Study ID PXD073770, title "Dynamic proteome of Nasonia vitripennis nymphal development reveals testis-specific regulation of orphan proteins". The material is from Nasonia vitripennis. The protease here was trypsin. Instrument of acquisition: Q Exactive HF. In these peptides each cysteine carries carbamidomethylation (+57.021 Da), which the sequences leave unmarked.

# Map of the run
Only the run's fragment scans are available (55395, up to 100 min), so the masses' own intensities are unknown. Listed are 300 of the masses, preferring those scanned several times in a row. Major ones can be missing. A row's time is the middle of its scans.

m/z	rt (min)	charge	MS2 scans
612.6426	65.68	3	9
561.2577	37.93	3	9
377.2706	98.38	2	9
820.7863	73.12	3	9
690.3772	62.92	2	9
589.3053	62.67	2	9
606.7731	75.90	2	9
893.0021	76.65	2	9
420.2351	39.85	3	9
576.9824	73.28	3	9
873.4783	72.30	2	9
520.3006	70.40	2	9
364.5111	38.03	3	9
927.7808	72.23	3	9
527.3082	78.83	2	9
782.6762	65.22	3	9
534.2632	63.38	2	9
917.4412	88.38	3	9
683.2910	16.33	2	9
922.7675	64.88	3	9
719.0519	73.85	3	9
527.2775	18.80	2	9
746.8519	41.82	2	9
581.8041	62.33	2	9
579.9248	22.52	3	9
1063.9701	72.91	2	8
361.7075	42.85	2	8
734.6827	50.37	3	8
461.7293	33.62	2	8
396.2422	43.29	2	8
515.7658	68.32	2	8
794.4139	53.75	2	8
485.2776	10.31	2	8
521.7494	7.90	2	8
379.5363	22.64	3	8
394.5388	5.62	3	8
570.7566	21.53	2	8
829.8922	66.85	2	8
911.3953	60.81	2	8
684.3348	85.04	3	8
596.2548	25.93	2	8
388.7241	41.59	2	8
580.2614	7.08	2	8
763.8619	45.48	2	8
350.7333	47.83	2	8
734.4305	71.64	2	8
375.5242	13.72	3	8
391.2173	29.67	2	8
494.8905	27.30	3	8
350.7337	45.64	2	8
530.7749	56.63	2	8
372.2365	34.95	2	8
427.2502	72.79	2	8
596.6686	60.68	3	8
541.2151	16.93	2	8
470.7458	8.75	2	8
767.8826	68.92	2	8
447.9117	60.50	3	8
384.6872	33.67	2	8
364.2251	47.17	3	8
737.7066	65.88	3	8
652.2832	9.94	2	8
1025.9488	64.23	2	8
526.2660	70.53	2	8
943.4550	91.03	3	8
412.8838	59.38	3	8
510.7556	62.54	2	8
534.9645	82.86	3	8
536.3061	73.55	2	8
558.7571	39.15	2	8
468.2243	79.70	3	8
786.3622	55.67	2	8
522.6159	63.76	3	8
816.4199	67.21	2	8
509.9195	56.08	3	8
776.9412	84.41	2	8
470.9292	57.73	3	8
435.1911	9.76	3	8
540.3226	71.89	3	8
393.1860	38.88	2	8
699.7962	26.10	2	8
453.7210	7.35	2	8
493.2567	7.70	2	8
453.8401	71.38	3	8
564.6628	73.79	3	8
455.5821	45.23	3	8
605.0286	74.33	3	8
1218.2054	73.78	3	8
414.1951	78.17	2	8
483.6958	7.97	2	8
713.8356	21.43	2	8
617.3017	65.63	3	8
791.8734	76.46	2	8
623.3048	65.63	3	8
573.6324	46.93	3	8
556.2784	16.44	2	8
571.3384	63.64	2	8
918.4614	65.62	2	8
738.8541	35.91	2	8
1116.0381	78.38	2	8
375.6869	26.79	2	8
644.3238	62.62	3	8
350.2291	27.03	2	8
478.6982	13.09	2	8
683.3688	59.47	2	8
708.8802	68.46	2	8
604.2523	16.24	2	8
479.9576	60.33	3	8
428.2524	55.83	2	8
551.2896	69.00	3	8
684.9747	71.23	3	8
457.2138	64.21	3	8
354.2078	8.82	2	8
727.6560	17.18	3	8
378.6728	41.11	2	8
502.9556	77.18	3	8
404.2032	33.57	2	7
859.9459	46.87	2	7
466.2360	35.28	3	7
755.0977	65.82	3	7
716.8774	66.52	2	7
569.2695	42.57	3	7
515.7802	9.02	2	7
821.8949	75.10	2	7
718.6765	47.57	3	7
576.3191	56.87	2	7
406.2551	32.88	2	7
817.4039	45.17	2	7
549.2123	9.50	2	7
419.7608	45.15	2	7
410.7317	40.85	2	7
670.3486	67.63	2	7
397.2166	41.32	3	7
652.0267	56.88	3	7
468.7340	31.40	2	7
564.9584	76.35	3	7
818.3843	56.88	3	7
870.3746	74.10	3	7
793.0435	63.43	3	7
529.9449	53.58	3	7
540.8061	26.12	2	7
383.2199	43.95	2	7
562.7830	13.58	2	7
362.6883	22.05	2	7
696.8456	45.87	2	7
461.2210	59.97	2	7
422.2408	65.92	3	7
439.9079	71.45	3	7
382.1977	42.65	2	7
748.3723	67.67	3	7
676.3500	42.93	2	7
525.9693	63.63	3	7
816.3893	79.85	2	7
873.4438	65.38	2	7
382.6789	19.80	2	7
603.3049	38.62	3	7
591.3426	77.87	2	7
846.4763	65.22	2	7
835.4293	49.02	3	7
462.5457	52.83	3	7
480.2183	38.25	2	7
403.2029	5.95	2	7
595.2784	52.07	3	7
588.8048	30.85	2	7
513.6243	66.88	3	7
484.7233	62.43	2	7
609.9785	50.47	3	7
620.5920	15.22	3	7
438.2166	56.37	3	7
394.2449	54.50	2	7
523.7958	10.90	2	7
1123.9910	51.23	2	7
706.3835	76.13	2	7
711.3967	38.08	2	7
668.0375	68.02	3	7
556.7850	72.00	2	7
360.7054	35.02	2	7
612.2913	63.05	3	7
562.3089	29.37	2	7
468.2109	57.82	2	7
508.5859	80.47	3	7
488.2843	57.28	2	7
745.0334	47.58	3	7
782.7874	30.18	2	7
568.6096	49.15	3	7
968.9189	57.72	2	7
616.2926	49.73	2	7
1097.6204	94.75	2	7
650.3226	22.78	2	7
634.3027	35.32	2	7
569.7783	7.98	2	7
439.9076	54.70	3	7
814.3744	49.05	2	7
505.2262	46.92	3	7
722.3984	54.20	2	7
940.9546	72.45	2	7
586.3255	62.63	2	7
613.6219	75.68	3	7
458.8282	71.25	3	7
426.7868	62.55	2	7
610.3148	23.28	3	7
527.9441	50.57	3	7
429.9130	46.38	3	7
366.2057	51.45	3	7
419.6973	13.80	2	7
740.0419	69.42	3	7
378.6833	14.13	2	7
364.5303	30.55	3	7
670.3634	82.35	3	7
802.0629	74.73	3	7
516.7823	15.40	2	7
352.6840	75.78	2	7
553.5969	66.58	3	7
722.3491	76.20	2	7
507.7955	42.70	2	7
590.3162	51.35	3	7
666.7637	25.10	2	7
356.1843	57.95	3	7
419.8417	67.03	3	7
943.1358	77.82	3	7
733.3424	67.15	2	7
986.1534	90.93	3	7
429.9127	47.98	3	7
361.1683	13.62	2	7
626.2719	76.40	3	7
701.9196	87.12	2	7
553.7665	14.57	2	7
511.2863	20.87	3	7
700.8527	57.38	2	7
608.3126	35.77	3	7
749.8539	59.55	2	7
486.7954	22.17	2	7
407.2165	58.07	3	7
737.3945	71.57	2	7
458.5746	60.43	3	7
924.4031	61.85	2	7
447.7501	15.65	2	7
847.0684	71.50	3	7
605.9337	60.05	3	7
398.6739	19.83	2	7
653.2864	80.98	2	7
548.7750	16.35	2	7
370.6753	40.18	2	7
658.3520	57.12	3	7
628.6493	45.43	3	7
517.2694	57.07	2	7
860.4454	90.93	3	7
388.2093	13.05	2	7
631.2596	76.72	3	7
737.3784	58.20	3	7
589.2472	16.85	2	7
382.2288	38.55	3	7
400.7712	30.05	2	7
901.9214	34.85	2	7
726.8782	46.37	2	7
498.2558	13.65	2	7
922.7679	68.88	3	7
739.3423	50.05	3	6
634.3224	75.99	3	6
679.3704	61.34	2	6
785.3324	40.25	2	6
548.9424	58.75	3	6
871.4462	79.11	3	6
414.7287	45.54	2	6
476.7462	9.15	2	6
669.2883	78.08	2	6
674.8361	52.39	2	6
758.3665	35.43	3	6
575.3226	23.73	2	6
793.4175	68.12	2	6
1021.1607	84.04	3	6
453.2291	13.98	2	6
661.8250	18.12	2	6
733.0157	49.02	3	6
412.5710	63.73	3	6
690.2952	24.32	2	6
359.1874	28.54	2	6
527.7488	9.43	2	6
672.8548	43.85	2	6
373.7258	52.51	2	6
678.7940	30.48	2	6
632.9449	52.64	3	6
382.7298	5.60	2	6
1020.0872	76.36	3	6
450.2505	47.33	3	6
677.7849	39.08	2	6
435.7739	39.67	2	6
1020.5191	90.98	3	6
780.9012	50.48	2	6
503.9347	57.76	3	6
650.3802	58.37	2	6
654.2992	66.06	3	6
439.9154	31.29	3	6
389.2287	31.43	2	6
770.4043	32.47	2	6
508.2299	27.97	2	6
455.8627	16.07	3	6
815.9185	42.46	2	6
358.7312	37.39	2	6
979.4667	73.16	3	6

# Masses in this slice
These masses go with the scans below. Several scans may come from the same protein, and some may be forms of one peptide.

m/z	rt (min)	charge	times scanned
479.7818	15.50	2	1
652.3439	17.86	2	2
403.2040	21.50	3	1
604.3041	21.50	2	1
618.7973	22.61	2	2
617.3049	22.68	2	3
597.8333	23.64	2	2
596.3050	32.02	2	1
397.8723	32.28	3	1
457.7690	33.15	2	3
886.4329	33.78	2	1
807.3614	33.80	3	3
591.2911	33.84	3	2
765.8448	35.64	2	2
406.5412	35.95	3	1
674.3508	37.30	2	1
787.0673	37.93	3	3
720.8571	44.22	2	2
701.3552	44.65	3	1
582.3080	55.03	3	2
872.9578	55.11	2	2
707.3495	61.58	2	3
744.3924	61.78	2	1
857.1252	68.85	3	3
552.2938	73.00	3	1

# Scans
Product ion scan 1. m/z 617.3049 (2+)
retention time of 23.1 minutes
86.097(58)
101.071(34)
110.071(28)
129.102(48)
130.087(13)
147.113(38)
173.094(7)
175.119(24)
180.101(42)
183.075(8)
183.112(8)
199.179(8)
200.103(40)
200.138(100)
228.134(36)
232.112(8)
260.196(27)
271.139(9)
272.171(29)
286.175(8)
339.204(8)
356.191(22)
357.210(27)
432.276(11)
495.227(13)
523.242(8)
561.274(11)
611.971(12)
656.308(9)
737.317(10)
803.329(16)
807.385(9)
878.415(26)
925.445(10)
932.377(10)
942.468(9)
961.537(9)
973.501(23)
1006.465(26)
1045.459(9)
Matched peaks:
m/z 147.113: y1+ +K
m/z 561.274: y4+ +NHY
m/z 807.385: y6+ +M(+15.99)V
m/z 878.415: y7+ +A
m/z 1006.465: y8+ +Q
m/z 228.134: b2+ +NL
m/z 356.191: b3+ +Q
m/z 129.102: y1-H2O+
m/z 130.087: y1-NH3+
m/z 495.227: y8-NH3++
m/z 656.308: b6-NH3+
m/z 200.138: a2+
m/z 200.103: int. QA
m/z 86.097: imm L/I
m/z 101.071: imm Q
m/z 110.071: imm H
ID: NLQAM(+15.99)VNHYK, probability 99%
Protein: Kinectin (A0A7M7LV56)

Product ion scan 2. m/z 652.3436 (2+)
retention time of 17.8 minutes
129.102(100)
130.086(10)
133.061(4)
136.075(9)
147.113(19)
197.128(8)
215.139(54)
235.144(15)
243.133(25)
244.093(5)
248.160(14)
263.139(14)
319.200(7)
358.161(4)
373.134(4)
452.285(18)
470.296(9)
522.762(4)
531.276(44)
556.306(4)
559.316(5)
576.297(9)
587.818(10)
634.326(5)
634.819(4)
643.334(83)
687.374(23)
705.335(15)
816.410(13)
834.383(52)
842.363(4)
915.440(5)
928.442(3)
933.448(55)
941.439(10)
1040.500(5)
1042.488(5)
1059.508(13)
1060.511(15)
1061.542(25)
Matched peaks:
m/z 147.113: y1+ +K
m/z 248.160: y2+ +T
m/z 319.200: y3+ +A
m/z 576.297: y5+ +QE
m/z 705.335: y6+ +E
m/z 834.383: y7+ +E
m/z 933.448: y8+ +V
m/z 1061.542: y9+ +K
m/z 531.276: y9++
m/z 587.818: y10++ +I
m/z 243.133: b2+ +EI
m/z 470.296: b4+ +KV
m/z 129.102: y1-H2O+
m/z 130.086: y1-NH3+
m/z 915.440: y8-H2O+
m/z 522.762: y9-NH3++
m/z 452.285: b4-H2O+
m/z 215.139: a2+
m/z 643.334: prec-H2O++
ID: EIKVEEQEATK, probability 99%
Protein: Kinectin (A0A7M7LV56)
Probably co-isolated: LEDQEGANAQVK/2 at m/z 651.32, with b3+ 358.161, y5+ 559.316, y7+ 687.374, y10+ 1059.508

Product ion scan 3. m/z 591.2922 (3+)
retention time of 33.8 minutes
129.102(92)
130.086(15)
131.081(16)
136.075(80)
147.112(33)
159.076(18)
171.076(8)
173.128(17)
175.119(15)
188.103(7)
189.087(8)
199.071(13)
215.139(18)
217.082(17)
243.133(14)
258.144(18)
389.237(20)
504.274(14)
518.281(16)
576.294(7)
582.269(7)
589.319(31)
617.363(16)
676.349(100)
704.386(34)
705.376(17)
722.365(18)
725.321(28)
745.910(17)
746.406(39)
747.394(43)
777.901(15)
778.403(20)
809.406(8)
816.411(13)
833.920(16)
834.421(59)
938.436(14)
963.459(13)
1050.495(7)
Matched peaks:
m/z 147.112: y1+ +K
m/z 389.237: y3+ +LE
m/z 518.281: y4+ +E
m/z 589.319: y5+ +A
m/z 676.349: y6+ +S
m/z 747.394: y7+ +A
m/z 834.421: y8+ +S
m/z 963.459: y9+ +E
m/z 1050.495: y10+ +S
m/z 722.365: b6+
m/z 809.406: b7+ +S
m/z 938.436: b8+ +E
m/z 129.102: y1-H2O+
m/z 130.086: y1-NH3+
m/z 258.144: y2-H2O+
m/z 816.411: y8-H2O+
m/z 131.081: int. SA-CO
m/z 159.076: int. SA
m/z 189.087: int. TD-CO
m/z 199.071: int. TD-H2O
m/z 215.139: int. EL-CO
m/z 217.082: int. TD
m/z 243.133: int. EL
m/z 136.075: imm Y
ID: LKTDTYSESASAELEK, probability 99%
Protein: Kinectin (A0A7M7LV56)

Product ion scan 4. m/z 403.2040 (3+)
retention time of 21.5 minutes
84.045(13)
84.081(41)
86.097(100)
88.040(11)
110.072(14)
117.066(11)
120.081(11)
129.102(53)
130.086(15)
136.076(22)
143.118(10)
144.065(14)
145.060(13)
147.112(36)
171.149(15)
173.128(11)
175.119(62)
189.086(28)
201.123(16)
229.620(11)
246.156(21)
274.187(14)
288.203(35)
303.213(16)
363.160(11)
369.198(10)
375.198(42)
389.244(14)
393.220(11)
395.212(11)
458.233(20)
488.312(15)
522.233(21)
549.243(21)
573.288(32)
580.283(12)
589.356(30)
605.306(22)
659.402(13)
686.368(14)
Matched peaks:
m/z 175.119: y1+ +R
m/z 246.156: y2+ +A
m/z 375.198: y3+ +E
m/z 522.233: y4+ +M(+15.99)
m/z 573.288: b5+
m/z 686.368: b6+ +L
m/z 458.233: y4-CH4SO+
m/z 84.045: imm E-H2O
m/z 84.081: imm K-NH3
m/z 86.097: imm L/I
m/z 88.040: imm D
ID: KLESDLM(+15.99)EAR, probability 99%
Protein: Kinectin (A0A7M7LV56)

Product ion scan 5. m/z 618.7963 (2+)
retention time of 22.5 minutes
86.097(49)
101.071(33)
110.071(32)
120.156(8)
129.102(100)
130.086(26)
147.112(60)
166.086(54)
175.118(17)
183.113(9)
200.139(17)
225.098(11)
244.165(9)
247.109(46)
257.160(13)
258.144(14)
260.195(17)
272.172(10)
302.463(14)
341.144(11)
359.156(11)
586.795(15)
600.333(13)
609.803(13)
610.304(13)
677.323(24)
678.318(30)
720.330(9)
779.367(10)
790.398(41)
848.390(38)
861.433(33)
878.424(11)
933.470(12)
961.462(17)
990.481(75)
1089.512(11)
Matched peaks:
m/z 175.118: y1+ +R
m/z 677.323: y6+
m/z 790.398: y7+ +L
m/z 861.433: y8+ +A
m/z 990.481: y9+ +E
m/z 247.109: b2+ +VM(+15.99)
m/z 183.113: b2-CH4SO+
m/z 586.795: prec-CH4SO++
m/z 86.097: imm L/I
ID: VM(+15.99)EALNTAESR, probability 99%
Protein: Kinectin (A0A7M7LV56)

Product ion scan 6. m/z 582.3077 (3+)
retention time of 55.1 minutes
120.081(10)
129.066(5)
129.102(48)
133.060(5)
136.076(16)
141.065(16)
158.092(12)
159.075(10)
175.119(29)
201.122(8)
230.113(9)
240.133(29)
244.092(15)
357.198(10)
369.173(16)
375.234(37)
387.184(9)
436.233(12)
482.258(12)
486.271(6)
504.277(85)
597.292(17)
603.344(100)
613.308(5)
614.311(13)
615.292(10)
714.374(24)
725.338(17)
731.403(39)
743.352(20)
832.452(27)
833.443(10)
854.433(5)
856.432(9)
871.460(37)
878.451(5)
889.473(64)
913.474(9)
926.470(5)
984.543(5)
Matched peaks:
m/z 175.119: y1+ +R
m/z 375.234: y3+ +SL
m/z 504.277: y4+ +E
m/z 603.344: y5+ +V
m/z 731.403: y6+ +Q
m/z 832.452: y7+ +T
m/z 889.473: y8+ +G
m/z 387.184: b3+ +EKE
m/z 615.292: b5+ +LD
m/z 743.352: b6+ +Q
m/z 856.432: b7+ +L
m/z 913.474: b8+ +G
m/z 158.092: y1-NH3+
m/z 486.271: y4-H2O+
m/z 714.374: y6-NH3+
m/z 357.198: y6-H2O++
m/z 871.460: y8-H2O+
m/z 436.233: y8-H2O++
m/z 984.543: y9-H2O+
m/z 614.311: y11-H2O++
m/z 240.133: b2-H2O+
m/z 369.173: b3-H2O+
m/z 482.258: b4-H2O+
m/z 597.292: b5-H2O+
m/z 725.338: b6-H2O+
m/z 141.065: int. GT-H2O
m/z 159.075: int. GT
m/z 201.122: int. SL
m/z 230.113: int. TQ
m/z 244.092: int. DQ
ID: EKELDQLGTQVESLR, probability 99%
Protein: Kinectin (A0A7M7LV56)

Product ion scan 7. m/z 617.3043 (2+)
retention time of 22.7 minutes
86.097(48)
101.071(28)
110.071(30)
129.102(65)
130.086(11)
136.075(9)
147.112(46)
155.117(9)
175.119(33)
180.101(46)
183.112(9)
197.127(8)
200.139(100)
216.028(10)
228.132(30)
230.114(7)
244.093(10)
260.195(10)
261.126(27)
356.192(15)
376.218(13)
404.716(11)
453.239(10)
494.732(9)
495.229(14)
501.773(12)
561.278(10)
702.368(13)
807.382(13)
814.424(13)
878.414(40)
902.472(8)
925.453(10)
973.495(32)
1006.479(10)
Same precursor as scan 1 and at about the same time. Shared peaks include scan 1's b2+, b3+, y1+, y4+, y6+, y7+ and y8+.
Matched peaks:
m/z 147.112: y1+ +K
m/z 561.278: y4+ +NHY
m/z 807.382: y6+ +M(+15.99)V
m/z 878.414: y7+ +A
m/z 1006.479: y8+ +Q
m/z 228.132: b2+ +NL
m/z 356.192: b3+ +Q
m/z 129.102: y1-H2O+
m/z 130.086: y1-NH3+
m/z 495.229: y8-NH3++
m/z 200.139: a2+
m/z 86.097: imm L/I
m/z 101.071: imm Q
m/z 110.071: imm H
m/z 136.075: imm Y
ID: NLQAM(+15.99)VNHYK, probability 99%
Protein: Kinectin (A0A7M7LV56)

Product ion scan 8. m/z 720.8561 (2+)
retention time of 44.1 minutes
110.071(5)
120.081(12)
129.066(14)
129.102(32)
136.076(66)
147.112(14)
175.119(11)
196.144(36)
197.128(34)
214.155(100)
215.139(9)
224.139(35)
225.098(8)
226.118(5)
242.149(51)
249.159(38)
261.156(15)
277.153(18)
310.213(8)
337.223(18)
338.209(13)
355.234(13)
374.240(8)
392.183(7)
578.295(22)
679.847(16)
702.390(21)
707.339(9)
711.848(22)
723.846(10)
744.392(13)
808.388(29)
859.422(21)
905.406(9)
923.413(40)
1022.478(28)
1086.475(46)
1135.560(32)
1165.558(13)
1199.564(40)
Matched peaks:
m/z 147.112: y1+ +K
m/z 261.156: y2+ +N
m/z 374.240: y3+ +L
m/z 578.295: y5+ +GM(+15.99)
m/z 707.339: y6+ +E
m/z 808.388: y7+ +T
m/z 923.413: y8+ +D
m/z 1086.475: y9+ +Y
m/z 1199.564: y10+ +I
m/z 242.149: b2+ +QI
m/z 355.234: b3+ +I
m/z 129.102: y1-H2O+
m/z 744.392: y7-CH4SO+
m/z 905.406: y8-H2O+
m/z 1022.478: y9-CH4SO+
m/z 1135.560: y10-CH4SO+
m/z 224.139: b2-H2O+
m/z 337.223: b3-H2O+
m/z 338.209: b3-NH3+
m/z 214.155: a2+
m/z 711.848: prec-H2O++
m/z 249.159: int. IY-CO
m/z 277.153: int. IY
m/z 392.183: int. IYD
m/z 136.076: imm Y
ID: QIIYDTEGM(+15.99)LNK, probability 99%
Protein: Kinectin (A0A7M7LV56)

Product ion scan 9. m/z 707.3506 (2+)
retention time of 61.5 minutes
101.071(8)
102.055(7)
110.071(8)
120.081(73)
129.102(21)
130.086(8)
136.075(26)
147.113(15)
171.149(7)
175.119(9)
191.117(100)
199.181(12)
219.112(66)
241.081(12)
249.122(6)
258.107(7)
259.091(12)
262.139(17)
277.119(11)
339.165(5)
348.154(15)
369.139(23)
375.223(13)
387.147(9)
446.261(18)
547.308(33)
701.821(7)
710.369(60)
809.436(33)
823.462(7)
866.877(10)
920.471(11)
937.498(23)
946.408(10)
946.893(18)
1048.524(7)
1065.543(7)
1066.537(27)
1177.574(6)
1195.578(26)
Matched peaks:
m/z 147.113: y1+ +K
m/z 262.139: y2+ +D
m/z 375.223: y3+ +L
m/z 446.261: y4+ +A
m/z 547.308: y5+ +T
m/z 710.369: y6+ +Y
m/z 809.436: y7+ +V
m/z 937.498: y8+ +Q
m/z 1066.537: y9+ +E
m/z 1195.578: y10+ +E
m/z 219.112: b2+ +AF
m/z 348.154: b3+ +E
m/z 129.102: y1-H2O+
m/z 130.086: y1-NH3+
m/z 920.471: y8-NH3+
m/z 1048.524: y9-H2O+
m/z 1177.574: y10-H2O+
m/z 191.117: a2+
m/z 241.081: int. EE-H2O
m/z 249.122: int. FE-CO
m/z 258.107: int. EQ
m/z 259.091: int. EE
m/z 277.119: int. FE
m/z 369.139: int. EEQ-H2O
m/z 387.147: int. EEQ
m/z 101.071: imm Q
m/z 102.055: imm E
m/z 120.081: imm F
m/z 136.075: imm Y
ID: AFEEQVYTALDK, probability 99%
Protein: Kinectin (A0A7M7LV56)

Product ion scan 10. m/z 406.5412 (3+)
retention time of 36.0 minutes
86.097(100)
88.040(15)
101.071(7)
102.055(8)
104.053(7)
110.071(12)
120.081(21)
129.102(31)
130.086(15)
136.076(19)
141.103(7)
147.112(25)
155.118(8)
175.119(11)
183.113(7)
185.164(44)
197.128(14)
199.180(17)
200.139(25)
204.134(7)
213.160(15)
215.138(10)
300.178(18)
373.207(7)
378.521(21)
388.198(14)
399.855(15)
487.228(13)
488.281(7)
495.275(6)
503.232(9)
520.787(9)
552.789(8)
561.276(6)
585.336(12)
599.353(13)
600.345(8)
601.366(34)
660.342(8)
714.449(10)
Matched peaks:
m/z 147.112: y1+ +K
m/z 561.276: y4+ +NHY
m/z 660.342: y5+ +V
m/z 129.102: y1-H2O+
m/z 130.086: y1-NH3+
m/z 487.228: y8-NH3++
m/z 200.139: a2+
m/z 86.097: imm L/I
m/z 101.071: imm Q
m/z 104.053: imm M
m/z 110.071: imm H
m/z 136.076: imm Y
ID: NLQAMVNHYK, probability 90%
Protein: Kinectin (A0A7M7LV56)

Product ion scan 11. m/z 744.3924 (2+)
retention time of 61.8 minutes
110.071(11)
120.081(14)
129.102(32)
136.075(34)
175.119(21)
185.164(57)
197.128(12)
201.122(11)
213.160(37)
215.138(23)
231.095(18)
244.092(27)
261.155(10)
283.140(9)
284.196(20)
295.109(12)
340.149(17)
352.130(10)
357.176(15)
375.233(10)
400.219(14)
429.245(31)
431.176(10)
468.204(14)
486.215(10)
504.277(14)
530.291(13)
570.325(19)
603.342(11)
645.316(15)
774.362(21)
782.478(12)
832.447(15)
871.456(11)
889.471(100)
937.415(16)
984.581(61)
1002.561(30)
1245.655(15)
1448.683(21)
Against scan 6, the neutral mass is about 257.13 Da lighter. The peaks in common include scan 6's y1+, y3+, y4+, y5+, y7+ and y8+. Shifted by that mass: that scan's b6+ to 486.215 (b4+ here).
Matched peaks:
m/z 175.119: y1+ +R
m/z 375.233: y3+ +SL
m/z 504.277: y4+ +E
m/z 603.342: y5+ +V
m/z 832.447: y7+ +TQ
m/z 889.471: y8+ +G
m/z 1002.561: y9+ +L
m/z 1245.655: y11+ +DQ
m/z 486.215: b4+
m/z 871.456: y8-H2O+
m/z 340.149: b3-H2O+
m/z 468.204: b4-H2O+
m/z 215.138: a2+
m/z 357.176: int. LDQ
m/z 400.219: int. QLGT
ID: ELDQLGTQVESLR, probability 99%
Protein: Kinectin (A0A7M7LV56)

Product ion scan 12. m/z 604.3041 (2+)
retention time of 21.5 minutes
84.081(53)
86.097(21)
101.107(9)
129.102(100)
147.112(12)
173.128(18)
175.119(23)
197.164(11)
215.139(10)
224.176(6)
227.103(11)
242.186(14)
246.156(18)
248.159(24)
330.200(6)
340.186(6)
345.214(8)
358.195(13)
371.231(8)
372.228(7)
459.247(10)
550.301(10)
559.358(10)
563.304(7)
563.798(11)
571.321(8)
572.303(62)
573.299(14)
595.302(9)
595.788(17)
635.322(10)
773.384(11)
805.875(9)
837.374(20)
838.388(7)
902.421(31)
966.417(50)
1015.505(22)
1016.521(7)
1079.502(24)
Matched peaks:
m/z 175.119: y1+ +R
m/z 246.156: y2+ +A
m/z 635.322: y5+ +LM(+15.99)E
m/z 837.374: y7+ +SD
m/z 966.417: y8+ +E
m/z 1079.502: y9+ +L
m/z 242.186: b2+ +KL
m/z 371.231: b3+ +E
m/z 571.321: y5-CH4SO+
m/z 902.421: y8-CH4SO+
m/z 1015.505: y9-CH4SO+
m/z 224.176: b2-H2O+
m/z 101.107: a1+
m/z 572.303: prec-CH4SO++
m/z 595.302: prec-H2O++
m/z 595.788: prec-NH3++
m/z 84.081: imm K-NH3
m/z 86.097: imm L/I
ID: KLESDLM(+15.99)EAR, probability 99%
Protein: Kinectin (A0A7M7LV56)

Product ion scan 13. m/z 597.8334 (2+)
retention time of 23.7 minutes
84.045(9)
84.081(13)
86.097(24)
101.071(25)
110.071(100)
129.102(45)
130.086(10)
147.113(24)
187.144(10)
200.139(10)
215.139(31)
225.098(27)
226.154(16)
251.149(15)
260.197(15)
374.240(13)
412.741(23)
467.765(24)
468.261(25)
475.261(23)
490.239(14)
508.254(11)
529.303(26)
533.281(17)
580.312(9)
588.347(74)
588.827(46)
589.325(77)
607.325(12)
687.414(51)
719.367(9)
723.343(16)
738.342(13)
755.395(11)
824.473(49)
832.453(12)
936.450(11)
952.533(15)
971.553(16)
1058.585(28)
Matched peaks:
m/z 475.261: y4+
m/z 588.347: y5+ +L
m/z 687.414: y6+ +V
m/z 824.473: y7+ +H
m/z 412.741: y7++
m/z 952.533: y8+ +Q
m/z 508.254: b4+
m/z 607.325: b5+ +V
m/z 467.765: y8-H2O++
m/z 468.261: y8-NH3++
m/z 490.239: b4-H2O+
m/z 215.139: a2+
m/z 588.827: prec-H2O++
m/z 589.325: prec-NH3++
m/z 84.045: imm E-H2O
m/z 86.097: imm L/I
m/z 101.071: imm Q
m/z 110.071: imm H
ID: EIQHVLAQTR, probability 99%
Protein: Kinectin (A0A7M7LV56)

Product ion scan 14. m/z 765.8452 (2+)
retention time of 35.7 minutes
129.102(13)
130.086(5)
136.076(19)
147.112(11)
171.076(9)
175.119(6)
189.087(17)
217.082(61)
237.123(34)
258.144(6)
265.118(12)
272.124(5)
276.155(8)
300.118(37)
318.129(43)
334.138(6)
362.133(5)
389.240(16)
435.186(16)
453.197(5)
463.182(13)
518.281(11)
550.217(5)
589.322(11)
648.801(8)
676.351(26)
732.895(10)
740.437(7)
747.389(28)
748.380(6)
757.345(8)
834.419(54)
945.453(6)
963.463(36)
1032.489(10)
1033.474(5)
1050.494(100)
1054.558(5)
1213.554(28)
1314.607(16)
Relative to scan 3, this peptide measures about 241.18 Da lighter. Shared peaks include scan 3's y3+, y4+, y5+, y6+, y7+, y8+, y9+ and y10+.
Matched peaks:
m/z 147.112: y1+ +K
m/z 276.155: y2+ +E
m/z 389.240: y3+ +L
m/z 518.281: y4+ +E
m/z 589.322: y5+ +A
m/z 676.351: y6+ +S
m/z 747.389: y7+ +A
m/z 834.419: y8+ +S
m/z 963.463: y9+ +E
m/z 1050.494: y10+ +S
m/z 1213.554: y11+ +Y
m/z 1314.607: y12+ +T
m/z 217.082: b2+ +TD
m/z 318.129: b3+ +T
m/z 129.102: y1-H2O+
m/z 130.086: y1-NH3+
m/z 258.144: y2-H2O+
m/z 945.453: y9-H2O+
m/z 1032.489: y10-H2O+
m/z 1033.474: y10-NH3+
m/z 648.801: y12-H2O++
m/z 300.118: b3-H2O+
m/z 463.182: b4-H2O+
m/z 550.217: b5-H2O+
m/z 189.087: a2+
m/z 237.123: int. TY-CO
m/z 265.118: int. TY
m/z 136.076: imm Y
ID: TDTYSESASAELEK, probability 99%
Protein: Kinectin (A0A7M7LV56)

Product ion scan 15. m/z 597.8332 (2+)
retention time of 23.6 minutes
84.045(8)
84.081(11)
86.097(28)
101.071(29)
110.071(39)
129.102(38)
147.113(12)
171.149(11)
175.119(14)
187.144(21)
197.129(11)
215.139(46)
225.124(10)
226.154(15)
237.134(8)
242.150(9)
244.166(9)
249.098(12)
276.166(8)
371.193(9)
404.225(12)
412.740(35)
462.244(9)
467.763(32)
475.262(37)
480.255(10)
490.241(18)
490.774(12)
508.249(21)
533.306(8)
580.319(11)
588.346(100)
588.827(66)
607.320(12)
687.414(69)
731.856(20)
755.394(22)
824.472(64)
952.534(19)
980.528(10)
Same precursor as scan 13 and at about the same time. Shared peaks include scan 13's b4+, b5+, y4+, y5+, y6+, y7+, y7++ and y8+.
Matched peaks:
m/z 175.119: y1+ +R
m/z 276.166: y2+ +T
m/z 404.225: y3+ +Q
m/z 475.262: y4+ +A
m/z 588.346: y5+ +L
m/z 687.414: y6+ +V
m/z 824.472: y7+ +H
m/z 412.740: y7++
m/z 952.534: y8+ +Q
m/z 533.306: y9++ +I
m/z 371.193: b3+ +EIQ
m/z 508.249: b4+ +H
m/z 607.320: b5+ +V
m/z 467.763: y8-H2O++
m/z 225.124: b2-H2O+
m/z 490.241: b4-H2O+
m/z 215.139: a2+
m/z 480.255: a4+
m/z 588.827: prec-H2O++
m/z 237.134: int. HV
m/z 242.150: int. IQ
m/z 84.045: imm E-H2O
m/z 86.097: imm L/I
m/z 101.071: imm Q
m/z 110.071: imm H
ID: EIQHVLAQTR, probability 99%
Protein: Kinectin (A0A7M7LV56)

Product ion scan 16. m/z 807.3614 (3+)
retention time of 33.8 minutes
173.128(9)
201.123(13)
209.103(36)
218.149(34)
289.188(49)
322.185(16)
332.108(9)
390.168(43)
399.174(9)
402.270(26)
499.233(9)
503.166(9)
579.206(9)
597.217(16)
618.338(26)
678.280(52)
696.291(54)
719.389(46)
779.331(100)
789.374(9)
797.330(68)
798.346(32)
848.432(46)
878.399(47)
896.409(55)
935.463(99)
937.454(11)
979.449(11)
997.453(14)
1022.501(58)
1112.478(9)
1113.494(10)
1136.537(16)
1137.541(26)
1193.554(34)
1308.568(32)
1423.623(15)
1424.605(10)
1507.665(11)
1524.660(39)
Matched peaks:
m/z 218.149: y2+ +AK
m/z 289.188: y3+ +A
m/z 402.270: y4+ +I
m/z 618.338: y6+ +SE
m/z 719.389: y7+ +T
m/z 848.432: y8+ +E
m/z 935.463: y9+ +S
m/z 1022.501: y10+ +S
m/z 1136.537: y11+ +N
m/z 1193.554: y12+ +G
m/z 1308.568: y13+ +N(+0.98)
m/z 1423.623: y14+ +D
m/z 1524.660: y15+ +T
m/z 209.103: b2+ +AH
m/z 597.217: b6+
m/z 696.291: b7+ +V
m/z 797.330: b8+ +T
m/z 399.174: b8++
m/z 896.409: b9+ +V
m/z 997.453: b10+ +T
m/z 499.233: b10++
m/z 1112.478: b11+ +D
m/z 201.123: y2-NH3+
m/z 579.206: b6-H2O+
m/z 678.280: b7-H2O+
m/z 779.331: b8-H2O+
m/z 390.168: b8-H2O++
m/z 878.399: b9-H2O+
m/z 979.449: b10-H2O+
m/z 332.108: int. TDN(+0.98)
ID: AHADDSVTVTDN(+0.98)GNSSETSEIAAK, probability 98%
Protein: Kinectin (A0A7M7LV56)

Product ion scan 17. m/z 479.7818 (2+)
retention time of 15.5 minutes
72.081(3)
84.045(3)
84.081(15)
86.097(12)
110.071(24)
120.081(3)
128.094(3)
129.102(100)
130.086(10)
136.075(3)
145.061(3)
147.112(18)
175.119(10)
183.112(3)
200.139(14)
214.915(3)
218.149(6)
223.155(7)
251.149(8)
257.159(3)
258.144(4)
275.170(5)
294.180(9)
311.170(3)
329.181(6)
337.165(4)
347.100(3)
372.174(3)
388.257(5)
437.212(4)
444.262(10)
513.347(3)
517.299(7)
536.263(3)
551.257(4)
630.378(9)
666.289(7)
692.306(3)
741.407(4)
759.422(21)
Matched peaks:
m/z 147.112: y1+ +K
m/z 275.170: y2+ +Q
m/z 388.257: y3+ +L
m/z 517.299: y4+ +E
m/z 630.378: y5+ +I
m/z 759.422: y6+ +E
m/z 444.262: y7++ +K
m/z 200.139: b2+ +AK
m/z 329.181: b3+ +E
m/z 129.102: y1-H2O+
m/z 130.086: y1-NH3+
m/z 257.159: y2-H2O+
m/z 258.144: y2-NH3+
m/z 741.407: y6-H2O+
m/z 183.112: b2-NH3+
m/z 311.170: b3-H2O+
m/z 372.174: int. EIE
m/z 84.045: imm E-H2O
m/z 84.081: imm K-NH3
m/z 86.097: imm L/I
ID: AKEIELQK, probability 99%
Protein: Kinectin (A0A7M7LV56)

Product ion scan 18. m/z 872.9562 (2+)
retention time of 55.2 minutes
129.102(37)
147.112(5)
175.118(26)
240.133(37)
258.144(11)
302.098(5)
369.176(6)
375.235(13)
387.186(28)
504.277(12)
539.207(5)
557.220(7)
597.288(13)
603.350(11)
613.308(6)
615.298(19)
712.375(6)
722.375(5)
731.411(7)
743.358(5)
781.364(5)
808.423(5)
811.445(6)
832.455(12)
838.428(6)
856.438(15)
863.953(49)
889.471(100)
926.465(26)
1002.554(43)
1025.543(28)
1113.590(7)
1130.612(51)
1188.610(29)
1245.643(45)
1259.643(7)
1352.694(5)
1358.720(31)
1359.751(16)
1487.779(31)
Same neutral mass as scan 6, in a different charge state and at about the same time. Recurring here: scan 6's b7+, y1+, y3+, y4+, y5+, y6+, y7+ and y8+.
Matched peaks:
m/z 175.118: y1+ +R
m/z 375.235: y3+ +SL
m/z 504.277: y4+ +E
m/z 603.350: y5+ +V
m/z 731.411: y6+ +Q
m/z 832.455: y7+ +T
m/z 889.471: y8+ +G
m/z 1002.554: y9+ +L
m/z 1130.612: y10+ +Q
m/z 1245.643: y11+ +D
m/z 1358.720: y12+ +L
m/z 1487.779: y13+ +E
m/z 258.144: b2+ +EK
m/z 387.186: b3+ +E
m/z 615.298: b5+ +LD
m/z 743.358: b6+ +Q
m/z 856.438: b7+ +L
m/z 1113.590: y10-NH3+
m/z 240.133: b2-H2O+
m/z 369.176: b3-H2O+
m/z 597.288: b5-H2O+
m/z 838.428: b7-H2O+
m/z 863.953: prec-H2O++
ID: EKELDQLGTQVESLR, probability 99%
Protein: Kinectin (A0A7M7LV56)

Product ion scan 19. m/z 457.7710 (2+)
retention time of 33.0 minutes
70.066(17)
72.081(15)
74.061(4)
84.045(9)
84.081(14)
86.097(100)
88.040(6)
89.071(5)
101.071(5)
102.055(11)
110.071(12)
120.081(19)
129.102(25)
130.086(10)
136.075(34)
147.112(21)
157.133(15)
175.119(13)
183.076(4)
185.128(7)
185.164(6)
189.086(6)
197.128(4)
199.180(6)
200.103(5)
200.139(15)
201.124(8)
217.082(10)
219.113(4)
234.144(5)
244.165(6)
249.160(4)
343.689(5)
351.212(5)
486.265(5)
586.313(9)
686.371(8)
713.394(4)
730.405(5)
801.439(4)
Matched peaks:
m/z 147.112: y1+ +K
m/z 730.405: y6+
m/z 801.439: y7+ +A
m/z 185.128: b2+ +LA
m/z 129.102: y1-H2O+
m/z 130.086: y1-NH3+
m/z 713.394: y6-NH3+
m/z 157.133: a2+
m/z 84.045: imm Q-NH3
m/z 84.081: imm K-NH3
m/z 86.097: imm L/I
m/z 88.040: imm D
m/z 101.071: imm Q
ID: LAQNDLIK, probability 90%
Protein: Kinectin (A0A7M7LV56)

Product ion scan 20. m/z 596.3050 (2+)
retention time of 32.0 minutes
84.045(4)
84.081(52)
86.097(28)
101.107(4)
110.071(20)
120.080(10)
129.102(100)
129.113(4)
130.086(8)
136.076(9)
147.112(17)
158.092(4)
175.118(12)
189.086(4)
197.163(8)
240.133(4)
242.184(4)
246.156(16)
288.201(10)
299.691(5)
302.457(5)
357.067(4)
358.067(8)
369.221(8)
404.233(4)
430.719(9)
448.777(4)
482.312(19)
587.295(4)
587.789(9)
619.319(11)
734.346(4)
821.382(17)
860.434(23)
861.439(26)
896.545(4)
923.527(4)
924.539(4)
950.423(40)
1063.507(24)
Against scan 12, the neutral mass is about 16.00 Da lighter. Shared peaks include scan 12's b2+, y1+ and y2+. Moved by the same mass: that scan's y5+ to 619.319, y7+ to 821.382, y8+ to 950.423, y9+ to 1063.507.
Matched peaks:
m/z 175.118: y1+ +R
m/z 246.156: y2+ +A
m/z 619.319: y5+ +LME
m/z 734.346: y6+ +D
m/z 821.382: y7+ +S
m/z 950.423: y8+ +E
m/z 1063.507: y9+ +L
m/z 242.184: b2+ +KL
m/z 158.092: y1-NH3+
m/z 101.107: a1+
m/z 587.295: prec-H2O++
m/z 587.789: prec-NH3++
m/z 84.045: imm E-H2O
m/z 84.081: imm K-NH3
m/z 86.097: imm L/I
m/z 129.113: imm R
ID: KLESDLMEAR, probability 99%
Protein: Kinectin (A0A7M7LV56)

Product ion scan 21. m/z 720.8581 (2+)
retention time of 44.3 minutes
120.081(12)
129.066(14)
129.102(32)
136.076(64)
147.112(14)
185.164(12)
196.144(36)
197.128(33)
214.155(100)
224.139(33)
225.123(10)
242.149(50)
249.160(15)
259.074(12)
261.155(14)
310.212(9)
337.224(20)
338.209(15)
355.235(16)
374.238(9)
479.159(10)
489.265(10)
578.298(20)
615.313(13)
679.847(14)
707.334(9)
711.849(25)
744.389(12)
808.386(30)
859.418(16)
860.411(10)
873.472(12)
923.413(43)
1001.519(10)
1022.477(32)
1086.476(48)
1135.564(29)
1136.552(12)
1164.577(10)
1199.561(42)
Same precursor as scan 8 and at about the same time. The peaks in common include that scan's y2+, y3+, y5+, y6+, y7+, y8+, y9+ and y10+.
Matched peaks:
m/z 147.112: y1+ +K
m/z 261.155: y2+ +N
m/z 374.238: y3+ +L
m/z 578.298: y5+ +GM(+15.99)
m/z 707.334: y6+ +E
m/z 808.386: y7+ +T
m/z 923.413: y8+ +D
m/z 1086.476: y9+ +Y
m/z 1199.561: y10+ +I
m/z 242.149: b2+ +QI
m/z 355.235: b3+ +I
m/z 129.102: y1-H2O+
m/z 744.389: y7-CH4SO+
m/z 859.418: y8-CH4SO+
m/z 1022.477: y9-CH4SO+
m/z 1135.564: y10-CH4SO+
m/z 224.139: b2-H2O+
m/z 225.123: b2-NH3+
m/z 337.224: b3-H2O+
m/z 338.209: b3-NH3+
m/z 615.313: b5-H2O+
m/z 214.155: a2+
m/z 711.849: prec-H2O++
m/z 136.076: imm Y
ID: QIIYDTEGM(+15.99)LNK, probability 99%
Protein: Kinectin (A0A7M7LV56)

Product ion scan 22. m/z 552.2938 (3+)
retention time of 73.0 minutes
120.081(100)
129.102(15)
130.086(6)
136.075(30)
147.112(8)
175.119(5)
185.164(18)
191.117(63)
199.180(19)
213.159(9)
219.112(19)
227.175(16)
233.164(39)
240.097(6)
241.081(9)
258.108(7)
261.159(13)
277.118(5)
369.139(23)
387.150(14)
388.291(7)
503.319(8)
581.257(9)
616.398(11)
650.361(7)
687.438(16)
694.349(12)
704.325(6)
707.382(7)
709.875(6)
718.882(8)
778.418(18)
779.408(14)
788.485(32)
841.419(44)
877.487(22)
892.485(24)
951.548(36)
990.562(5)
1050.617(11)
Compared with scan 9, this peptide measures about 241.17 Da heavier. Shared peaks include that scan's b2+ and y1+. Shifted by that mass: that scan's y2+ to 503.319 (y4+ here), y3+ to 616.398 (y5+ here), y4+ to 687.438 (y6+ here), y5+ to 788.485 (y7+ here), y6+ to 951.548 (y8+ here).
Matched peaks:
m/z 147.112: y1+ +K
m/z 388.291: y3+ +KL
m/z 503.319: y4+ +D
m/z 616.398: y5+ +L
m/z 687.438: y6+ +A
m/z 788.485: y7+ +T
m/z 951.548: y8+ +Y
m/z 1050.617: y9+ +V
m/z 718.882: y12++ +EEQ
m/z 219.112: b2+ +AF
m/z 704.325: b6+
m/z 129.102: y1-H2O+
m/z 130.086: y1-NH3+
m/z 709.875: y12-H2O++
m/z 191.117: a2+
m/z 240.097: int. EQ-H2O
m/z 258.108: int. EQ
m/z 277.118: int. FE
m/z 369.139: int. EEQ-H2O
m/z 387.150: int. EEQ
m/z 120.081: imm F
m/z 136.075: imm Y
ID: AFEEQVYTALDKLK, probability 99%
Protein: Kinectin (A0A7M7LV56)

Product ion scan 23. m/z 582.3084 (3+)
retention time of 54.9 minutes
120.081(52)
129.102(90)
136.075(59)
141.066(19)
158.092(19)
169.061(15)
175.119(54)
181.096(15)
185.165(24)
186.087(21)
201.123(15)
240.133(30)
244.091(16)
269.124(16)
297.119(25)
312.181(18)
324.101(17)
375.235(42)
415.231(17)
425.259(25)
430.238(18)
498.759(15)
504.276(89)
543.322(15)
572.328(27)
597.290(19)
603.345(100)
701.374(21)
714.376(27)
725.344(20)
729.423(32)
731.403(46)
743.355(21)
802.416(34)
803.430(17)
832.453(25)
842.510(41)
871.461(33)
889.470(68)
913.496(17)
Same precursor as scan 6 and at about the same time. Shared peaks include scan 6's b6+, y1+, y3+, y4+, y5+, y6+, y7+ and y8+.
Matched peaks:
m/z 175.119: y1+ +R
m/z 375.235: y3+ +SL
m/z 504.276: y4+ +E
m/z 603.345: y5+ +V
m/z 731.403: y6+ +Q
m/z 832.453: y7+ +T
m/z 889.470: y8+ +G
m/z 743.355: b6+
m/z 158.092: y1-NH3+
m/z 714.376: y6-NH3+
m/z 871.461: y8-H2O+
m/z 240.133: b2-H2O+
m/z 597.290: b5-H2O+
m/z 725.344: b6-H2O+
m/z 201.123: int. SL
m/z 244.091: int. DQ
ID: EKELDQLGTQVESLR, probability 99%
Protein: Kinectin (A0A7M7LV56)

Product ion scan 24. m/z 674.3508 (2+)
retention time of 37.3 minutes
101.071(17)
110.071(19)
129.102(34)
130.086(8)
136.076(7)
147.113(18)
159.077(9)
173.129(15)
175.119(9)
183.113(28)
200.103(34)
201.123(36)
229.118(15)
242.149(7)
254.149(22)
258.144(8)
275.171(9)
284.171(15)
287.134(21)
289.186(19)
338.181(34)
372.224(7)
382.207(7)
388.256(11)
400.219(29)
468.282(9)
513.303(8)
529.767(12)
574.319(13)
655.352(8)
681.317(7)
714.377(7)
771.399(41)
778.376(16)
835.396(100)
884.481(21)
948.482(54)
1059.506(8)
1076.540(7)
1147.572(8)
Matched peaks:
m/z 147.113: y1+ +K
m/z 275.171: y2+ +Q
m/z 388.256: y3+ +L
m/z 574.319: y5+ +GE
m/z 778.376: y7+ +GM(+15.99)
m/z 835.396: y8+ +G
m/z 948.482: y9+ +L
m/z 1076.540: y10+ +Q
m/z 1147.572: y11+ +A
m/z 201.123: b2+ +LS
m/z 400.219: b4+ +AQ
m/z 513.303: b5+ +L
m/z 129.102: y1-H2O+
m/z 130.086: y1-NH3+
m/z 258.144: y2-NH3+
m/z 714.377: y7-CH4SO+
m/z 771.399: y8-CH4SO+
m/z 884.481: y9-CH4SO+
m/z 1059.506: y10-NH3+
m/z 529.767: y10-H2O++
m/z 183.113: b2-H2O+
m/z 254.149: b3-H2O+
m/z 382.207: b4-H2O+
m/z 173.129: a2+
m/z 372.224: a4+
m/z 159.077: int. SA
m/z 200.103: int. AQ
m/z 242.149: int. QL
m/z 287.134: int. SAQ
m/z 101.071: imm Q
ID: LSAQLGGM(+15.99)GELQK, probability 99%
Protein: Kinectin (A0A7M7LV56)

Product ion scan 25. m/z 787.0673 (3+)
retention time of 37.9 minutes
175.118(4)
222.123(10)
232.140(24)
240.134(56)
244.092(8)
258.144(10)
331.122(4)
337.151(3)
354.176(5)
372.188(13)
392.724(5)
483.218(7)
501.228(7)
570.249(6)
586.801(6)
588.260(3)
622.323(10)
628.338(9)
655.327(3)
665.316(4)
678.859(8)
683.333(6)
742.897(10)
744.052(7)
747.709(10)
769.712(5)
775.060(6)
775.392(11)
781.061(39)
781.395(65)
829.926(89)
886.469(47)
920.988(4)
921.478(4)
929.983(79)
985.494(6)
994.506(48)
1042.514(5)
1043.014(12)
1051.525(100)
Matched peaks:
m/z 175.118: y1+ +R
m/z 232.140: y2+ +G
m/z 628.338: y6+
m/z 392.724: y7++ +R
m/z 586.801: y11++
m/z 622.323: y12++ +A
m/z 678.859: y13++ +L
m/z 742.897: y14++ +Q
m/z 829.926: y16++ +SS
m/z 886.469: y17++ +L
m/z 929.983: y18++ +S
m/z 994.506: y19++ +E
m/z 1051.525: y20++ +N
m/z 744.052: y21+++ +K
m/z 258.144: b2+ +EK
m/z 372.188: b3+ +N
m/z 501.228: b4+ +E
m/z 588.260: b5+ +S
m/z 920.988: y18-H2O++
m/z 921.478: y18-NH3++
m/z 985.494: y19-H2O++
m/z 1042.514: y20-H2O++
m/z 1043.014: y20-NH3++
m/z 240.134: b2-H2O+
m/z 354.176: b3-H2O+
m/z 483.218: b4-H2O+
m/z 570.249: b5-H2O+
m/z 683.333: b6-H2O+
m/z 781.061: prec-H2O+++
m/z 781.395: prec-NH3+++
m/z 244.092: int. NE
m/z 331.122: int. NES
ID: EKNESLSSQLAASTERPAVEGR, probability 99%
Protein: Kinectin (A0A7M7LV56)

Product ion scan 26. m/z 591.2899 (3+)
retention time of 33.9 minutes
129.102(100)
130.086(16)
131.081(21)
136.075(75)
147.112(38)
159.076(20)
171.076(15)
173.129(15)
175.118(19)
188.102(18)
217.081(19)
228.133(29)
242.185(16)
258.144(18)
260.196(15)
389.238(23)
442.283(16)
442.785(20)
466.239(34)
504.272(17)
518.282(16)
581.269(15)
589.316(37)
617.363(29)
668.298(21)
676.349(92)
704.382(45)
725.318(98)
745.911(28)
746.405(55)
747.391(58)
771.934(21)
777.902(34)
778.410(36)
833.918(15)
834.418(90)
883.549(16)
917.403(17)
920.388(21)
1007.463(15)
Same precursor as scan 3 and at about the same time. The peaks in common include scan 3's y1+, y3+, y4+, y5+, y6+, y7+ and y8+.
Matched peaks:
m/z 147.112: y1+ +K
m/z 389.238: y3+ +LE
m/z 518.282: y4+ +E
m/z 589.316: y5+ +A
m/z 676.349: y6+ +S
m/z 747.391: y7+ +A
m/z 834.418: y8+ +S
m/z 242.185: b2+ +LK
m/z 129.102: y1-H2O+
m/z 130.086: y1-NH3+
m/z 258.144: y2-H2O+
m/z 1007.463: b9-H2O+
m/z 136.075: imm Y
ID: LKTDTYSESASAELEK, probability 99%
Protein: Kinectin (A0A7M7LV56)

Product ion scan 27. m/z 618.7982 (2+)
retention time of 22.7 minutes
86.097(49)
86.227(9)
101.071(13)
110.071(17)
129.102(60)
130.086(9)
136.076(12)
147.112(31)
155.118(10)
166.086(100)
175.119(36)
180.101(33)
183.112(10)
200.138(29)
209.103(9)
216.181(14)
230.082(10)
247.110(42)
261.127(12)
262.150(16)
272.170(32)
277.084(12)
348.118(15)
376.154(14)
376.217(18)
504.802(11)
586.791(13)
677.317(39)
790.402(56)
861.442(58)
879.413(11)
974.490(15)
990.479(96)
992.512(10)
Same precursor as scan 5 and at about the same time. The peaks in common include scan 5's b2+, y1+, y6+, y7+, y8+ and y9+.
Matched peaks:
m/z 175.119: y1+ +R
m/z 262.150: y2+ +S
m/z 677.317: y6+
m/z 790.402: y7+ +L
m/z 861.442: y8+ +A
m/z 990.479: y9+ +E
m/z 247.110: b2+ +VM(+15.99)
m/z 376.154: b3+ +E
m/z 183.112: b2-CH4SO+
m/z 277.084: int. M(+15.99)E
m/z 348.118: int. M(+15.99)EA
m/z 86.097: imm L/I
ID: VM(+15.99)EALNTAESR, probability 99%
Protein: Kinectin (A0A7M7LV56)

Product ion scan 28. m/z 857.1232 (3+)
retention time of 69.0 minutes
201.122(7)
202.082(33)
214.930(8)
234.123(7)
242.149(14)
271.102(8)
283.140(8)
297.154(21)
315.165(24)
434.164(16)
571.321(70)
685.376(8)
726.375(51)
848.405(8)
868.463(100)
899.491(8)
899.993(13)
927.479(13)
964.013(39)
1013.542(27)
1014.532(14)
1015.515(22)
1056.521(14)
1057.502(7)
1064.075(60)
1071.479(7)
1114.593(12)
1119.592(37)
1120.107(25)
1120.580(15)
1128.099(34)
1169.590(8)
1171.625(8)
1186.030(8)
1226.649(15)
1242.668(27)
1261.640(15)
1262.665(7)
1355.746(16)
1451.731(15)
Matched peaks:
m/z 1171.625: y10+
m/z 1242.668: y11+ +A
m/z 1355.746: y12+ +L
m/z 899.491: y16++
m/z 964.013: y17++ +E
m/z 1013.542: y18++ +V
m/z 1064.075: y19++ +T
m/z 1128.099: y20++ +Q
m/z 202.082: b2+ +NS
m/z 315.165: b3+ +I
m/z 1119.592: y20-NH3++
m/z 297.154: b3-H2O+
m/z 899.993: y16++ M+1
ID: NSIQTVENTNLLAQKEDQLAALR, probability 90%
Protein: Kinectin (A0A7M7LV56)

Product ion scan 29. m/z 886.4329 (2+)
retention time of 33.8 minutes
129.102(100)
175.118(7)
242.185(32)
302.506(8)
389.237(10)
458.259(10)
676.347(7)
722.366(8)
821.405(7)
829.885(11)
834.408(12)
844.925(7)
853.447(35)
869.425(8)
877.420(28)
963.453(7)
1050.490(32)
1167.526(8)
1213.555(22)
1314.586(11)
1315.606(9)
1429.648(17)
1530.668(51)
The same neutral mass as scan 26, in a different charge state and at about the same time. The peaks in common include that scan's b2+, y3+, y6+ and y8+.
Matched peaks:
m/z 389.237: y3+ +LEK
m/z 676.347: y6+ +SAE
m/z 834.408: y8+ +SA
m/z 963.453: y9+ +E
m/z 1050.490: y10+ +S
m/z 1213.555: y11+ +Y
m/z 1314.586: y12+ +T
m/z 1530.668: y14+ +TD
m/z 829.885: y15++ +K
m/z 242.185: b2+ +LK
m/z 458.259: b4+ +TD
m/z 722.366: b6+ +TY
m/z 129.102: y1-H2O+
m/z 877.420: prec-H2O++
ID: LKTDTYSESASAELEK, probability 99%
Protein: Kinectin (A0A7M7LV56)

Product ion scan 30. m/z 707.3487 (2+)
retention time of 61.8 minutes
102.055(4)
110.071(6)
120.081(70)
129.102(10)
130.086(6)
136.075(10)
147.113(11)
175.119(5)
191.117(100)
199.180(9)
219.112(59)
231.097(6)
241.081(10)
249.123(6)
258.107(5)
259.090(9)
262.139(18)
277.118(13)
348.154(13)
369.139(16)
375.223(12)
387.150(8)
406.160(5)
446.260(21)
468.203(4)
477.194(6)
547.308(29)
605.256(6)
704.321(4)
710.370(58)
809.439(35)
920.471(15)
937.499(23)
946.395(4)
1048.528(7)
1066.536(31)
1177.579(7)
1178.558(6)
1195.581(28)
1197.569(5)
Same precursor as scan 9 and at about the same time. Shared peaks include scan 9's y3+, y4+, y5+, y6+, y7+, y8+, y9+ and y10+.
Matched peaks:
m/z 147.113: y1+ +K
m/z 262.139: y2+ +D
m/z 375.223: y3+ +L
m/z 446.260: y4+ +A
m/z 547.308: y5+ +T
m/z 710.370: y6+ +Y
m/z 809.439: y7+ +V
m/z 937.499: y8+ +Q
m/z 1066.536: y9+ +E
m/z 1195.581: y10+ +E
m/z 219.112: b2+ +AF
m/z 348.154: b3+ +E
m/z 477.194: b4+ +E
m/z 605.256: b5+ +Q
m/z 704.321: b6+ +V
m/z 129.102: y1-H2O+
m/z 130.086: y1-NH3+
m/z 920.471: y8-NH3+
m/z 1048.528: y9-H2O+
m/z 1177.579: y10-H2O+
m/z 1178.558: y10-NH3+
m/z 191.117: a2+
m/z 231.097: int. EE-CO
m/z 241.081: int. EE-H2O
m/z 249.123: int. FE-CO
m/z 258.107: int. EQ
m/z 259.090: int. EE
m/z 277.118: int. FE
m/z 369.139: int. EEQ-H2O
m/z 387.150: int. EEQ
m/z 406.160: int. FEE
m/z 102.055: imm E
m/z 120.081: imm F
m/z 136.075: imm Y
ID: AFEEQVYTALDK, probability 99%
Protein: Kinectin (A0A7M7LV56)

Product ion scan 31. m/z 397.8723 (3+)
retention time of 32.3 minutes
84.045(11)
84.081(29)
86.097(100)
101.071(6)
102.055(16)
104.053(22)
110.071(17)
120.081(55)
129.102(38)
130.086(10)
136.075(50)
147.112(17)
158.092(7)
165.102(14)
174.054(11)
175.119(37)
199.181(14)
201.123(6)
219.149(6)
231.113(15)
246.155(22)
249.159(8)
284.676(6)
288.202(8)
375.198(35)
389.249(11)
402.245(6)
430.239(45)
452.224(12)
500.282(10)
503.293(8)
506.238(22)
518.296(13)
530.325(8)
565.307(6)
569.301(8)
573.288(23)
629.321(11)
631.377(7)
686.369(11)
Against scan 4, the neutral mass is about 16.00 Da lighter. Shared peaks include that scan's b5+, b6+, y1+, y2+ and y3+. Shifted by that mass: that scan's y4+ to 506.238.
Matched peaks:
m/z 175.119: y1+ +R
m/z 246.155: y2+ +A
m/z 375.198: y3+ +E
m/z 506.238: y4+ +M
m/z 573.288: b5+
m/z 686.369: b6+ +L
m/z 158.092: y1-NH3+
m/z 84.045: imm E-H2O
m/z 84.081: imm K-NH3
m/z 86.097: imm L/I
m/z 102.055: imm E
m/z 104.053: imm M
ID: KLESDLMEAR, probability 99%
Protein: Kinectin (A0A7M7LV56)

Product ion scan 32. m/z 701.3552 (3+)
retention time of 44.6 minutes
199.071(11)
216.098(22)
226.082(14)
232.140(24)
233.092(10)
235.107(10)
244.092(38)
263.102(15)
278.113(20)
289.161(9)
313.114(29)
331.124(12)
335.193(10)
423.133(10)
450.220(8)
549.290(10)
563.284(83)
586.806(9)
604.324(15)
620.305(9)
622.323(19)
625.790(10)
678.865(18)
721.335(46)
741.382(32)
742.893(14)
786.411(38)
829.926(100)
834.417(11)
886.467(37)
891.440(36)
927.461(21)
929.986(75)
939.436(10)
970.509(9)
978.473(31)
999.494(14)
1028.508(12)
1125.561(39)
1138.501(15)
Relative to scan 25, the neutral mass is about 257.14 Da lighter. Recurring here: scan 25's y2+, y11++, y12++, y13++, y14++, y16++, y17++ and y18++. Moved by the same mass: scan 25's b4+ to 244.092 (b2+ here), b5+ to 331.124 (b3+ here).
Matched peaks:
m/z 232.140: y2+ +GR
m/z 586.806: y11++
m/z 622.323: y12++ +A
m/z 678.865: y13++ +L
m/z 742.893: y14++ +Q
m/z 786.411: y15++ +S
m/z 829.926: y16++ +S
m/z 886.467: y17++ +L
m/z 929.986: y18++ +S
m/z 244.092: b2+ +NE
m/z 331.124: b3+ +S
m/z 226.082: b2-H2O+
m/z 313.114: b3-H2O+
m/z 216.098: a2+
ID: NESLSSQLAASTERPAVEGR, probability 90%
Protein: Kinectin (A0A7M7LV56)
Probably co-isolated: FDCSGLGDVDTSK/2 at m/z 700.80, with b2+ 263.102, y3+ 335.193, b3+ 423.133, y4+ 450.220, y5+ 549.290, y7+ 721.335, y8+ 834.417, y9+ 891.440, y10+ 978.473, y11+ 1138.501

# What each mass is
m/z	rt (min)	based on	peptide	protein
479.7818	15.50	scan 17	AKEIELQK	Kinectin (A0A7M7LV56)
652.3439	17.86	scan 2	EIKVEEQEATK	Kinectin (A0A7M7LV56)
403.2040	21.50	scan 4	KLESDLM(+15.99)EAR	Kinectin (A0A7M7LV56)
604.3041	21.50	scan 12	KLESDLM(+15.99)EAR	Kinectin (A0A7M7LV56)
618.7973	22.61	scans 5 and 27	VM(+15.99)EALNTAESR	Kinectin (A0A7M7LV56)
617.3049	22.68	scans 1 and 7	NLQAM(+15.99)VNHYK	Kinectin (A0A7M7LV56)
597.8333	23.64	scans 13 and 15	EIQHVLAQTR	Kinectin (A0A7M7LV56)
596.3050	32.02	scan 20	KLESDLMEAR	Kinectin (A0A7M7LV56)
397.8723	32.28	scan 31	KLESDLMEAR	Kinectin (A0A7M7LV56)
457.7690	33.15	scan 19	LAQNDLIK	Kinectin (A0A7M7LV56)
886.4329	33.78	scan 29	LKTDTYSESASAELEK	Kinectin (A0A7M7LV56)
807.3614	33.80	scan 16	AHADDSVTVTDN(+0.98)GNSSETSEIAAK	Kinectin (A0A7M7LV56)
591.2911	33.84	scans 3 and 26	LKTDTYSESASAELEK	Kinectin (A0A7M7LV56)
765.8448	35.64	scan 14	TDTYSESASAELEK	Kinectin (A0A7M7LV56)
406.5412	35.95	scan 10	NLQAMVNHYK	Kinectin (A0A7M7LV56)
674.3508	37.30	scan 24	LSAQLGGM(+15.99)GELQK	Kinectin (A0A7M7LV56)
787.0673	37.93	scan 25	EKNESLSSQLAASTERPAVEGR	Kinectin (A0A7M7LV56)
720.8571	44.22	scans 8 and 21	QIIYDTEGM(+15.99)LNK	Kinectin (A0A7M7LV56)
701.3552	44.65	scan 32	NESLSSQLAASTERPAVEGR	Kinectin (A0A7M7LV56)
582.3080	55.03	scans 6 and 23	EKELDQLGTQVESLR	Kinectin (A0A7M7LV56)
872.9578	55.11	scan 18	EKELDQLGTQVESLR	Kinectin (A0A7M7LV56)
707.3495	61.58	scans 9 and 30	AFEEQVYTALDK	Kinectin (A0A7M7LV56)
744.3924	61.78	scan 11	ELDQLGTQVESLR	Kinectin (A0A7M7LV56)
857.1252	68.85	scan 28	NSIQTVENTNLLAQKEDQLAALR	Kinectin (A0A7M7LV56)
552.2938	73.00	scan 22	AFEEQVYTALDKLK	Kinectin (A0A7M7LV56)

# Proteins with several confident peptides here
- Scans 1, 2, 3, 4, 5, 6, 7, 8, 9, 10, 11, 12, 13, 14, 15, 16, 17, 18, 19, 20, 21, 22, 23, 24, 25, 26, 27, 28, 29, 30, 31 and 32: 19 peptides of Kinectin (A0A7M7LV56). These scans cover residues 598-621, 624-631, 652-661, 680-687, 694-703, 738-750, 757-778, 789-811, 818-832, 866-876, 892-902, 925-952 and 956-977 of its 1233 residues.